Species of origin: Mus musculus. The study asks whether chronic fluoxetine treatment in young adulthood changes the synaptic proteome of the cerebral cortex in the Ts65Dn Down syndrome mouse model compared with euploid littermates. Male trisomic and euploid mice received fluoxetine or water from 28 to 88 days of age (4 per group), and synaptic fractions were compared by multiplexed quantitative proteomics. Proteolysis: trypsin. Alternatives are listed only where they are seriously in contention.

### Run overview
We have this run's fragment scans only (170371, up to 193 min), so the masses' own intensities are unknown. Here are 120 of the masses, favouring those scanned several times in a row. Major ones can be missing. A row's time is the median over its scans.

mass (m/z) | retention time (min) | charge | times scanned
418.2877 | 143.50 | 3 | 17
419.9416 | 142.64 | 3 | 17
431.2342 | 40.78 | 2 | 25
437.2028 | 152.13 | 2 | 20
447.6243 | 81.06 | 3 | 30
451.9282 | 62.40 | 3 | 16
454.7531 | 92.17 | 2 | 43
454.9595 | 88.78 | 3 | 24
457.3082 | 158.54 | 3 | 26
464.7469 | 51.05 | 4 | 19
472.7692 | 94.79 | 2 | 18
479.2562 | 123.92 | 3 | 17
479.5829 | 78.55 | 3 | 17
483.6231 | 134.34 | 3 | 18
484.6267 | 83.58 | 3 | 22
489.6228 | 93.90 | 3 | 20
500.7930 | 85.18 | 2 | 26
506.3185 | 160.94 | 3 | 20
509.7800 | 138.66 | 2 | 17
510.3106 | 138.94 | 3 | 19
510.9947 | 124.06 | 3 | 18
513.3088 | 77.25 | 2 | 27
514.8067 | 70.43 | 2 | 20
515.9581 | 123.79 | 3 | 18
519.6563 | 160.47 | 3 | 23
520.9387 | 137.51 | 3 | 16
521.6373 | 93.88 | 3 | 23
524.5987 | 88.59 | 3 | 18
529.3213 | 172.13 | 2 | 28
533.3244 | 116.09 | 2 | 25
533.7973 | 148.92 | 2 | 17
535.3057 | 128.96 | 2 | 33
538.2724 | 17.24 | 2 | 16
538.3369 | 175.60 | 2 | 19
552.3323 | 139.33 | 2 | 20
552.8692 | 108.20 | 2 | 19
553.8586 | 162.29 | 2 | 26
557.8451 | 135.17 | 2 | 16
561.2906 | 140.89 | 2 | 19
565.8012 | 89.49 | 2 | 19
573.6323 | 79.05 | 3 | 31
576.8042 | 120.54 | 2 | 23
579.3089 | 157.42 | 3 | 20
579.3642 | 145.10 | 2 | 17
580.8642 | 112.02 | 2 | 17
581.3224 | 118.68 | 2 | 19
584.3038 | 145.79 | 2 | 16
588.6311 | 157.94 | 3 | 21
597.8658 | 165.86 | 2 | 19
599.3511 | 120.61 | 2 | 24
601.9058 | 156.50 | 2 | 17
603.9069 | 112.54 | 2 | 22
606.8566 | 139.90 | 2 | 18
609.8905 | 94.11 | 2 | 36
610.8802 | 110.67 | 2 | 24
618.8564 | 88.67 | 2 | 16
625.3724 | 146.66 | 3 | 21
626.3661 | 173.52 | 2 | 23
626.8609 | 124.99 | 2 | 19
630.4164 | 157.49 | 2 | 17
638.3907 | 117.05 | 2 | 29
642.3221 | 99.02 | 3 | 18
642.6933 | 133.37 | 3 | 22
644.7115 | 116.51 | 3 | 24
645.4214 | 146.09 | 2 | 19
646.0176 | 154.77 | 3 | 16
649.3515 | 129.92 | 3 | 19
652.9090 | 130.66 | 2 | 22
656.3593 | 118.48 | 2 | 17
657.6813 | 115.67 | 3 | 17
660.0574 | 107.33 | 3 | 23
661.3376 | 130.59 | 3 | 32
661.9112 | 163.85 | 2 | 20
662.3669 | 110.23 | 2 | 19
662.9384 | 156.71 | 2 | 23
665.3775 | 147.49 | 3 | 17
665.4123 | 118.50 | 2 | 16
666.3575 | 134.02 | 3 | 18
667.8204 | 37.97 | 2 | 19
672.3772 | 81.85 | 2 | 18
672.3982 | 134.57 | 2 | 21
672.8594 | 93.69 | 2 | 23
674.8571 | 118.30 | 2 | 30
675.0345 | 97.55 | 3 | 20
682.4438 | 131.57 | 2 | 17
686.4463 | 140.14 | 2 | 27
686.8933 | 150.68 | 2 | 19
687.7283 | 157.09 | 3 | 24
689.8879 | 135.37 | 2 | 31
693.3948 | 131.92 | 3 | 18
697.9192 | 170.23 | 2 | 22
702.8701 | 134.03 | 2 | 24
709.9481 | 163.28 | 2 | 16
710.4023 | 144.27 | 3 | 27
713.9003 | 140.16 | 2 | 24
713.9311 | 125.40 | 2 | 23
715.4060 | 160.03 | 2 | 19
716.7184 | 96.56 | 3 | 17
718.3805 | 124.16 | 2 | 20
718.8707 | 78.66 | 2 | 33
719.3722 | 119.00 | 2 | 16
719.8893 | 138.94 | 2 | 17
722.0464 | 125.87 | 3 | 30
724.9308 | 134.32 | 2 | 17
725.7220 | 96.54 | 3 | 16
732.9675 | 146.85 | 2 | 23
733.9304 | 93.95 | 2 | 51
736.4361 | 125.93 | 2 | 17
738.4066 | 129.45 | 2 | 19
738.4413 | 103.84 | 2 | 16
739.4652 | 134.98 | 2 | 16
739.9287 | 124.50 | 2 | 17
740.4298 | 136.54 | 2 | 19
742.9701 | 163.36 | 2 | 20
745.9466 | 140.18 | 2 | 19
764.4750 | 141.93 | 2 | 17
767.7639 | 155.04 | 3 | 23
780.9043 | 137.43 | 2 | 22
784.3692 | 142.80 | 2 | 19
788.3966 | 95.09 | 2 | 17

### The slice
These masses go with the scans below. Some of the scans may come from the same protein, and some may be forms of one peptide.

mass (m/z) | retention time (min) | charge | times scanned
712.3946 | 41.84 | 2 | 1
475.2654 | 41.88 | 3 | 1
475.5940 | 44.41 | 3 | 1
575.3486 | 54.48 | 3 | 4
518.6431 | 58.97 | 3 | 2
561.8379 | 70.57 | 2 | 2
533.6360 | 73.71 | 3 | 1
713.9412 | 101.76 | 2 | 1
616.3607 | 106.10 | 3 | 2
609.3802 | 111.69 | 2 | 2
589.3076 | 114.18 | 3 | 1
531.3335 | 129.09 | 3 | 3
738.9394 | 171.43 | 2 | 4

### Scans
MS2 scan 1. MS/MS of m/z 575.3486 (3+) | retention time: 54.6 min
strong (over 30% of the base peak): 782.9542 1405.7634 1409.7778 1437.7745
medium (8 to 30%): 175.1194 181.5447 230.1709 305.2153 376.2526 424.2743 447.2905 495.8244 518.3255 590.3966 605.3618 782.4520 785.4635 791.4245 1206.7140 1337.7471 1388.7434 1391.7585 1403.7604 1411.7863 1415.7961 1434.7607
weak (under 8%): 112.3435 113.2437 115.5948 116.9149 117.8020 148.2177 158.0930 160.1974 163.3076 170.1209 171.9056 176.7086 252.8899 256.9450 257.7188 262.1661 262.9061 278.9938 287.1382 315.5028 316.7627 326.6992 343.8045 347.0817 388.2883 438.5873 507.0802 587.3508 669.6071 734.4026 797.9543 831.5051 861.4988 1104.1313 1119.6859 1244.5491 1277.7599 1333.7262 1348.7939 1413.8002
Candidate sequences:
  [TMTpro]-AAASEGVQVK[TMTpro]R	99%
Marked peaks:
m/z 158.0930: y1-NH3
m/z 175.1194: y1
m/z 305.2153: intact tag
m/z 376.2526: b1
m/z 447.2905: b2
m/z 495.8244: y6²⁺
m/z 518.3255: b3
m/z 587.3508: b4-H2O
m/z 590.3966: y2-NH3
m/z 605.3618: b4
m/z 734.4026: b5
m/z 791.4245: b6
m/z 1119.6859: y7
m/z 1206.7140: y8
m/z 1277.7599: y9
m/z 1348.7939: y10

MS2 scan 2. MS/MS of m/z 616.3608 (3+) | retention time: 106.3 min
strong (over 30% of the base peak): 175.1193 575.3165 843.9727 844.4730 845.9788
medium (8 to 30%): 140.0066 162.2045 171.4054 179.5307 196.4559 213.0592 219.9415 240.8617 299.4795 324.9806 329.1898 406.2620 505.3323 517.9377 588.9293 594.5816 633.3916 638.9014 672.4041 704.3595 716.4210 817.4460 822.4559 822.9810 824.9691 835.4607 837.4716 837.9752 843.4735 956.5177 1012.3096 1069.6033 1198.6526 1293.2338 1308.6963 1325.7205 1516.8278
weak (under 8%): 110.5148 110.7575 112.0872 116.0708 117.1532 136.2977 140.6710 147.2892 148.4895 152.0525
Candidate sequences:
  [TMTpro]-TVQQLRLEASIER	98%
Marked peaks:
m/z 112.0872: imm. R-NH3
m/z 175.1193: y1
m/z 406.2620: b1
m/z 505.3323: b2
m/z 575.3165: y5
m/z 633.3916: b3
m/z 672.4041: b9²⁺
m/z 704.3595: y6
m/z 817.4460: y7
m/z 956.5177: y8-NH3
m/z 1069.6033: y9-NH3
m/z 1325.7205: y11-NH3

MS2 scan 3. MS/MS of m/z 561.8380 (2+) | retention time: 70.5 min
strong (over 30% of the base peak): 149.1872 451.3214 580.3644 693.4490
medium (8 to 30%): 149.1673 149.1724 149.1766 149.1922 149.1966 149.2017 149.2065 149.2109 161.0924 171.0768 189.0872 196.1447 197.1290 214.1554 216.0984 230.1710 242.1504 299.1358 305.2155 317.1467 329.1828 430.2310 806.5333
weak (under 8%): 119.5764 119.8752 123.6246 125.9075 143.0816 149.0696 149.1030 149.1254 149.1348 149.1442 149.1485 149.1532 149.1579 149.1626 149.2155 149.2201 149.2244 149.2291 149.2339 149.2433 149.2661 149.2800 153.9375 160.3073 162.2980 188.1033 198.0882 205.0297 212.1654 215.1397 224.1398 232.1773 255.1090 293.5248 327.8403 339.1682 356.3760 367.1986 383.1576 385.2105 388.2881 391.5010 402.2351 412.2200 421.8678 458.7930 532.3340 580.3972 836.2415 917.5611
Candidate sequences:
  TSQLLEK[TMTpro]	95%
Marked peaks:
m/z 161.0924: a2
m/z 171.0768: b2-H2O
m/z 188.1033: SQ-CO internal
m/z 189.0872: b2
m/z 198.0882: SQ-H2O internal
m/z 214.1554: QL-CO internal
m/z 216.0984: SQ internal
m/z 242.1504: QL internal
m/z 299.1358: b3-H2O
m/z 305.2155: intact tag
m/z 317.1467: b3
m/z 329.1828: SQL internal
m/z 402.2351: a4
m/z 412.2200: b4-H2O
m/z 430.2310: b4
m/z 451.3214: y1
m/z 458.7930: y5-H2O²⁺
m/z 580.3644: y2
m/z 693.4490: y3
m/z 806.5333: y4
m/z 917.5611: y5-NH3

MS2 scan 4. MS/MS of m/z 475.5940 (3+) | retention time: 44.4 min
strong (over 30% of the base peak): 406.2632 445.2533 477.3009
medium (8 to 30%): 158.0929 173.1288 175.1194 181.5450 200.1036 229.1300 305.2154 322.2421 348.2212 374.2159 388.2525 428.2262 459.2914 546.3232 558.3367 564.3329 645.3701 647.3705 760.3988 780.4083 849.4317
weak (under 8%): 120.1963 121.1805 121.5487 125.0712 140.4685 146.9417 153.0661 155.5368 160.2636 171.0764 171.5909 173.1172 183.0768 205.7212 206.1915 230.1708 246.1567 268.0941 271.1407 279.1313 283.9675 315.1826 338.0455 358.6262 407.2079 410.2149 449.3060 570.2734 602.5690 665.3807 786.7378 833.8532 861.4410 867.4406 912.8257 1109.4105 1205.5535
Candidate sequences:
  [TMTpro]-TASTN[Deamidated]SIAQAR	99%
Marked peaks:
m/z 158.0929: y1-NH3
m/z 175.1194: y1
m/z 200.1036: AQ internal
m/z 229.1300: y2-NH3
m/z 246.1567: y2
m/z 271.1407: AQA internal
m/z 305.2154: intact tag
m/z 374.2159: y3
m/z 406.2632: b1
m/z 428.2262: y4-NH3
m/z 445.2533: y4
m/z 449.3060: a2
m/z 459.2914: b2-H2O
m/z 477.3009: b2
m/z 546.3232: b3-H2O
m/z 558.3367: y5
m/z 564.3329: b3
m/z 645.3701: y6
m/z 647.3705: b4-H2O
m/z 665.3807: b4
m/z 760.3988: y7
m/z 780.4083: b5
m/z 849.4317: b6-H2O
m/z 861.4410: y8
m/z 867.4406: b6

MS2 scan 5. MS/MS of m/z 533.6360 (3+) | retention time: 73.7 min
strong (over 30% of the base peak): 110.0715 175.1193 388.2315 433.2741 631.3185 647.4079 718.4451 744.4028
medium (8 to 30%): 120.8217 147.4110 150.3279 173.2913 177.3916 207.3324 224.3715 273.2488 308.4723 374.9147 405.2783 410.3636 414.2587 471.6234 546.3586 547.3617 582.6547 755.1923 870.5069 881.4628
Candidate sequences:
  [TMTpro]-QLTAHLQDVNR	99%
Marked peaks:
m/z 110.0715: imm. H
m/z 175.1193: y1
m/z 388.2315: y3
m/z 405.2783: a1
m/z 433.2741: b1
m/z 546.3586: b2
m/z 631.3185: y5
m/z 647.4079: b3
m/z 718.4451: b4
m/z 744.4028: y6
m/z 881.4628: y7

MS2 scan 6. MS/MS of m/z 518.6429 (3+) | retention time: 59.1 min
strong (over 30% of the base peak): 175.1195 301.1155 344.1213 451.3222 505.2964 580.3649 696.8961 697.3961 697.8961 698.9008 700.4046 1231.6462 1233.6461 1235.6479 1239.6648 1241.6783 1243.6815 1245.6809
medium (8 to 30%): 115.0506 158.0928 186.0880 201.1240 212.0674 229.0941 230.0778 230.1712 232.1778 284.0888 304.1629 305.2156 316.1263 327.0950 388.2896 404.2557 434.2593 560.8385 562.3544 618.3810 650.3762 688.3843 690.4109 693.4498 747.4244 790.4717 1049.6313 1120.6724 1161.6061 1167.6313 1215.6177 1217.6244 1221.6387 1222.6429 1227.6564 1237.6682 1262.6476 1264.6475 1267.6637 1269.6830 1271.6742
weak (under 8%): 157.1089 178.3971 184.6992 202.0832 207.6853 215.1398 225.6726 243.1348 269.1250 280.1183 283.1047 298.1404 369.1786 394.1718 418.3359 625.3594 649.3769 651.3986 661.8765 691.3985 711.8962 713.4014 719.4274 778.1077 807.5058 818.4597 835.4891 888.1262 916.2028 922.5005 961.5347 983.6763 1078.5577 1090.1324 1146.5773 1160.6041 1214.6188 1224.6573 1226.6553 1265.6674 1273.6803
Candidate sequences:
  [TMTpro]-EALEAK[TMTpro]ER	99%
Marked peaks:
m/z 157.1089: y1-H2O
m/z 158.0928: y1-NH3
m/z 175.1195: y1
m/z 304.1629: y2
m/z 305.2156: intact tag
m/z 404.2557: y4²⁺
m/z 434.2593: b1
m/z 505.2964: b2
m/z 560.8385: y7²⁺
m/z 618.3810: b3
m/z 690.4109: b7²⁺
m/z 719.4274: a4
m/z 747.4244: b4
m/z 790.4717: y4-NH3
m/z 807.5058: y4
m/z 818.4597: b5
m/z 1049.6313: y6
m/z 1120.6724: y7

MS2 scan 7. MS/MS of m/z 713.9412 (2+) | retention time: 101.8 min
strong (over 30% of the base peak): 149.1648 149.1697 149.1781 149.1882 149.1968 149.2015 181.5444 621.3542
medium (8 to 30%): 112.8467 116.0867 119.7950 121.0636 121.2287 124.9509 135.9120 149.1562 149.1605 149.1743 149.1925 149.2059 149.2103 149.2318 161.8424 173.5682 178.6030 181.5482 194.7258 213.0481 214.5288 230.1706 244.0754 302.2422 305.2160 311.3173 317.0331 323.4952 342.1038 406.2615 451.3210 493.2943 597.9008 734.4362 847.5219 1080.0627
Against scan 3, this peptide measures about 304.21 Da heavier. The peaks in common include that scan's y1. Shifted by that mass: scan 3's b2 to 493.2943, b3 to 621.3542, b4 to 734.4362.
Candidate sequences:
  [TMTpro]-TSQLLEK[TMTpro]	90%
Marked peaks:
m/z 305.2160: intact tag
m/z 406.2615: b1
m/z 451.3210: y1
m/z 493.2943: b2
m/z 621.3542: b3
m/z 734.4362: b4
m/z 847.5219: b5

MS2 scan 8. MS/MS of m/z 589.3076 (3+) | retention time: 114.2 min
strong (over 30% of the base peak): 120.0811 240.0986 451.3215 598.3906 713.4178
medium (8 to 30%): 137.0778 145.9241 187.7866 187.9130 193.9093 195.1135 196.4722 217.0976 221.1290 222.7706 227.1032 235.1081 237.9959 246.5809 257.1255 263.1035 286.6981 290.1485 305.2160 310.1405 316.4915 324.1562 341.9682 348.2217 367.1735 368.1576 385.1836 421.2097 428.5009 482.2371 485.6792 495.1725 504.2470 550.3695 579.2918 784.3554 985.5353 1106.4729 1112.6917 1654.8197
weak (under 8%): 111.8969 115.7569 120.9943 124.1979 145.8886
Candidate sequences:
  QQQPPPETFDFK[TMTpro]	99%
Marked peaks:
m/z 120.0811: imm. F
m/z 195.1135: PP internal
m/z 227.1032: PE internal
m/z 235.1081: FD-CO internal
m/z 240.0986: b2-NH3
m/z 257.1255: b2
m/z 263.1035: FD internal
m/z 305.2160: intact tag
m/z 324.1562: PPE internal
m/z 367.1735: b3-H2O
m/z 368.1576: b3-NH3
m/z 385.1836: b3
m/z 421.2097: PPPE internal
m/z 451.3215: y1
m/z 482.2371: b4
m/z 579.2918: b5
m/z 598.3906: y2
m/z 713.4178: y3

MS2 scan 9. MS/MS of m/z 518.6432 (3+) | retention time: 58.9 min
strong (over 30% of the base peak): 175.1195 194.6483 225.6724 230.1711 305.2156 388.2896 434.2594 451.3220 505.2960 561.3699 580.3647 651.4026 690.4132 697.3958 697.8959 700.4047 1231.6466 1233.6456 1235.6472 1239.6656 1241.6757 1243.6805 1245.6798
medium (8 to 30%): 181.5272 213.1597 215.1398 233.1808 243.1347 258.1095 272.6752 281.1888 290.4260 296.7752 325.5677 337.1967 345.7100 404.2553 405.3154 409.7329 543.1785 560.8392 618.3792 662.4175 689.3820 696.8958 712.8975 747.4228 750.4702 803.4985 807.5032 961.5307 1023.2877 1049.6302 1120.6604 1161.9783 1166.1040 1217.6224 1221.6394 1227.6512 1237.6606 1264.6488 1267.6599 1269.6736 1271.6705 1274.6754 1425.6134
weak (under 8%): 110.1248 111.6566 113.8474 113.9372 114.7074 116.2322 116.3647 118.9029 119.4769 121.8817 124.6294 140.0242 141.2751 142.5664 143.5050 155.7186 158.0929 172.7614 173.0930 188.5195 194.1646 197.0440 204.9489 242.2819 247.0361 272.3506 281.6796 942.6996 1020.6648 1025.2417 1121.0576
The same precursor as scan 6 and at about the same time. The peaks in common include that scan's b4, b7²⁺, y1, y4, y4²⁺, y6, y7 and y7²⁺.
Candidate sequences:
  [TMTpro]-EALEAK[TMTpro]ER	95%
Marked peaks:
m/z 158.0929: y1-NH3
m/z 175.1195: y1
m/z 305.2156: intact tag
m/z 404.2553: y4²⁺
m/z 434.2594: b1
m/z 505.2960: b2
m/z 560.8392: y7²⁺
m/z 618.3792: b3
m/z 690.4132: b7²⁺
m/z 747.4228: b4
m/z 807.5032: y4
m/z 1049.6302: y6
m/z 1120.6604: y7

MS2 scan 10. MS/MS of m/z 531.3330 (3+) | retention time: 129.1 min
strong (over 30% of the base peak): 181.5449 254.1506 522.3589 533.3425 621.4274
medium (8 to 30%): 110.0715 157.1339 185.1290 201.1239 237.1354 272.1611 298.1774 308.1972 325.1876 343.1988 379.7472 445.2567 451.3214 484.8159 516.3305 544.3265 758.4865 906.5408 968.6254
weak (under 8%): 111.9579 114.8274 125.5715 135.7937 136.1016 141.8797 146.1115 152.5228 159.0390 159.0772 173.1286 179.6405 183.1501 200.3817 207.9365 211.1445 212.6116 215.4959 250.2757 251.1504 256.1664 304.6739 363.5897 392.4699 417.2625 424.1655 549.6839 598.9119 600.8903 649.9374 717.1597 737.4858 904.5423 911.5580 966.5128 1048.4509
Candidate sequences:
  ASLAALPPLHVAK[TMTpro]	99%
Marked peaks:
m/z 110.0715: imm. H
m/z 157.1339: LA-CO internal
m/z 159.0772: b2
m/z 173.1286: SL-CO internal
m/z 183.1501: LP-CO internal
m/z 185.1290: LA internal
m/z 201.1239: SL internal
m/z 211.1445: LP internal
m/z 237.1354: HV internal
m/z 251.1504: LH internal
m/z 254.1506: b3-H2O
m/z 256.1664: LAA internal
m/z 272.1611: b3
m/z 308.1972: LPP internal
m/z 325.1876: b4-H2O
m/z 343.1988: b4
m/z 379.7472: y4²⁺
m/z 445.2567: PPLH internal
m/z 451.3214: y1
m/z 484.8159: y6²⁺
m/z 522.3589: y2
m/z 533.3425: y7²⁺
m/z 544.3265: PPLHV internal
m/z 621.4274: y3
m/z 758.4865: y4
m/z 968.6254: y6

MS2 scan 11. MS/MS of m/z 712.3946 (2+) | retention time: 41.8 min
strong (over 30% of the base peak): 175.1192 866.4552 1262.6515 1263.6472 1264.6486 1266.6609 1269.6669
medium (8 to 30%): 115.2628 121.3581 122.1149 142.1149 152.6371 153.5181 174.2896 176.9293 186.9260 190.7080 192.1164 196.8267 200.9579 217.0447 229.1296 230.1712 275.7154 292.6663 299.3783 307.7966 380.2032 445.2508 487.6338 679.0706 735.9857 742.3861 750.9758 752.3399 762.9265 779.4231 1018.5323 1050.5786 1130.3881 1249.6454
Compared with scan 4, this peptide measures about 0.99 Da lighter. Shared peaks include scan 4's y1 and y4. Shifted by that mass: scan 4's b5 to 779.4231, b6 to 866.4552.
Candidate sequences:
  [TMTpro]-TASTNSIAQAR	99%
Marked peaks:
m/z 175.1192: y1
m/z 229.1296: y2-NH3
m/z 445.2508: y4
m/z 742.3861: y7-NH3
m/z 779.4231: b5
m/z 866.4552: b6
m/z 1018.5323: y10
m/z 1050.5786: b8

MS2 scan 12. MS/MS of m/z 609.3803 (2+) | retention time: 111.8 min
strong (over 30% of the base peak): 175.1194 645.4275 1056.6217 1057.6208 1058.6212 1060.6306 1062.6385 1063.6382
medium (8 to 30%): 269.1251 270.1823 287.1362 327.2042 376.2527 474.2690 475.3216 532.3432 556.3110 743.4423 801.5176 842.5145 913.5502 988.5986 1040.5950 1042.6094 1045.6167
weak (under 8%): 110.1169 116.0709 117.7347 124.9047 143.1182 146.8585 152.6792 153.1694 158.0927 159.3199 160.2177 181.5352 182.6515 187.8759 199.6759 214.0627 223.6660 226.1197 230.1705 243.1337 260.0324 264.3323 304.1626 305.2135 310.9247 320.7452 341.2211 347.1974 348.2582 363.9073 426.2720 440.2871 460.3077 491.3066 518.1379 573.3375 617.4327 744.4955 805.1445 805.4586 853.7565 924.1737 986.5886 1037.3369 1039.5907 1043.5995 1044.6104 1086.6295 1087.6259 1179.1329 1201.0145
Candidate sequences:
  [TMTpro]-AVGIVGIER	99%
Marked peaks:
m/z 158.0927: y1-NH3
m/z 175.1194: y1
m/z 270.1823: VGI internal
m/z 287.1362: y2-NH3
m/z 304.1626: y2
m/z 305.2135: intact tag
m/z 327.2042: GIVG internal
m/z 348.2582: a1
m/z 376.2527: b1
m/z 474.2690: y4
m/z 475.3216: b2
m/z 532.3432: b3
m/z 556.3110: y5-NH3
m/z 573.3375: y5
m/z 617.4327: a4
m/z 645.4275: b4
m/z 743.4423: y7
m/z 744.4955: b5
m/z 801.5176: b6
m/z 842.5145: y8

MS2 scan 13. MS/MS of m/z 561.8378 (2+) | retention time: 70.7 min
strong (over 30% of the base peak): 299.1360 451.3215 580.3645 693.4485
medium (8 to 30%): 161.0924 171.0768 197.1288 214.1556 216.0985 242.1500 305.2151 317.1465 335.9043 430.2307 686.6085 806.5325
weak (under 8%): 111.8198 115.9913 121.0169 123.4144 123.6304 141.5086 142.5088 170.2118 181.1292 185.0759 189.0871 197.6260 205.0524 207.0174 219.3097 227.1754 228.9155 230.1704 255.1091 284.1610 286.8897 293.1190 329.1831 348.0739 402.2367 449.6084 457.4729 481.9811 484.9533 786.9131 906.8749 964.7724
Same precursor as scan 3 and at about the same time. Shared peaks include scan 3's b2, b3, b4, y1, y2, y3 and y4.
Candidate sequences:
  TSQLLEK[TMTpro]	98%
Marked peaks:
m/z 161.0924: a2
m/z 171.0768: b2-H2O
m/z 189.0871: b2
m/z 214.1556: QL-CO internal
m/z 216.0985: SQ internal
m/z 227.1754: LL internal
m/z 242.1500: QL internal
m/z 299.1360: b3-H2O
m/z 305.2151: intact tag
m/z 317.1465: b3
m/z 329.1831: SQL internal
m/z 402.2367: a4
m/z 430.2307: b4
m/z 451.3215: y1
m/z 580.3645: y2
m/z 693.4485: y3
m/z 806.5325: y4

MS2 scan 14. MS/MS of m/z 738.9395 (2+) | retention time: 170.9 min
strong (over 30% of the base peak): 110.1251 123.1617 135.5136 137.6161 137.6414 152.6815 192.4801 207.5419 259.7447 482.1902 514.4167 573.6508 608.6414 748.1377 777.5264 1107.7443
Candidate sequences: unidentified

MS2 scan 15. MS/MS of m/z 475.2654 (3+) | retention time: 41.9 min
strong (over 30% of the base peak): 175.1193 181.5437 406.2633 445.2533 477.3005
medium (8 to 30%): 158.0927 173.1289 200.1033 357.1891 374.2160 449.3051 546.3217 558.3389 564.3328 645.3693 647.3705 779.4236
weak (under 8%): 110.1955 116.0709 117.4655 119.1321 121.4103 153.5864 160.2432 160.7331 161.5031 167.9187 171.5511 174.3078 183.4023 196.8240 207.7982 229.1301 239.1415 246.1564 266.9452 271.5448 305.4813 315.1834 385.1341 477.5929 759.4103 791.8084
The same neutral mass as scan 11, at another charge and at about the same time. Recurring here: scan 11's b5, y1 and y4.
Candidate sequences:
  [TMTpro]-TASTNSIAQAR	99%
Marked peaks:
m/z 158.0927: y1-NH3
m/z 175.1193: y1
m/z 200.1033: AQ internal
m/z 229.1301: y2-NH3
m/z 246.1564: y2
m/z 357.1891: y3-NH3
m/z 374.2160: y3
m/z 406.2633: b1
m/z 445.2533: y4
m/z 449.3051: a2
m/z 477.3005: b2
m/z 546.3217: b3-H2O
m/z 558.3389: y5
m/z 564.3328: b3
m/z 645.3693: y6
m/z 647.3705: b4-H2O
m/z 759.4103: y7
m/z 779.4236: b5

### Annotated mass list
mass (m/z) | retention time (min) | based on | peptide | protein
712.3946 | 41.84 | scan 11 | [TMTpro]-TASTNSIAQAR | Gng12
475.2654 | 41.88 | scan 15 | [TMTpro]-TASTNSIAQAR | Gng12
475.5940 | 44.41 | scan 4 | [TMTpro]-TASTN[Deamidated]SIAQAR | Gng12
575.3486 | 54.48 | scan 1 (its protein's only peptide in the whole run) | [TMTpro]-AAASEGVQVK[TMTpro]R | Mecp2 (rests on one peptide)
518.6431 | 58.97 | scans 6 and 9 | [TMTpro]-EALEAK[TMTpro]ER | Dctn1
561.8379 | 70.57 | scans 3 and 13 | TSQLLEK[TMTpro] | Dctn1
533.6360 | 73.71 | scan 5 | [TMTpro]-QLTAHLQDVNR | Dctn1
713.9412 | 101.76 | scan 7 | [TMTpro]-TSQLLEK[TMTpro] | Dctn1
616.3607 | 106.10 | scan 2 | [TMTpro]-TVQQLRLEASIER | Gng12
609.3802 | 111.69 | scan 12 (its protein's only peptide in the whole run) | [TMTpro]-AVGIVGIER | Vps36 (rests on one peptide)
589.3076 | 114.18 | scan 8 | QQQPPPETFDFK[TMTpro] | Dctn1
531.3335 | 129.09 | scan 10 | ASLAALPPLHVAK[TMTpro] | Dctn1
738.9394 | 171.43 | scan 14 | unknown | -

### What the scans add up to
- Scans 2, 4, 11 and 15: 2 peptides of Guanine nucleotide-binding protein G(I)/G(S)/G(O) subunit gamma-12 (Gng12, Q9DAS9). These scans cover residues 5-15 and 17-29 of its 72 residues.
- Scans 3, 5, 6, 7, 8, 9, 10 and 13: 5 peptides of Dynactin subunit 1 (Dctn1, O08788). These scans cover residues 285-292, 522-532, 545-556, 1121-1133 and 1155-1161 of its 1281 residues.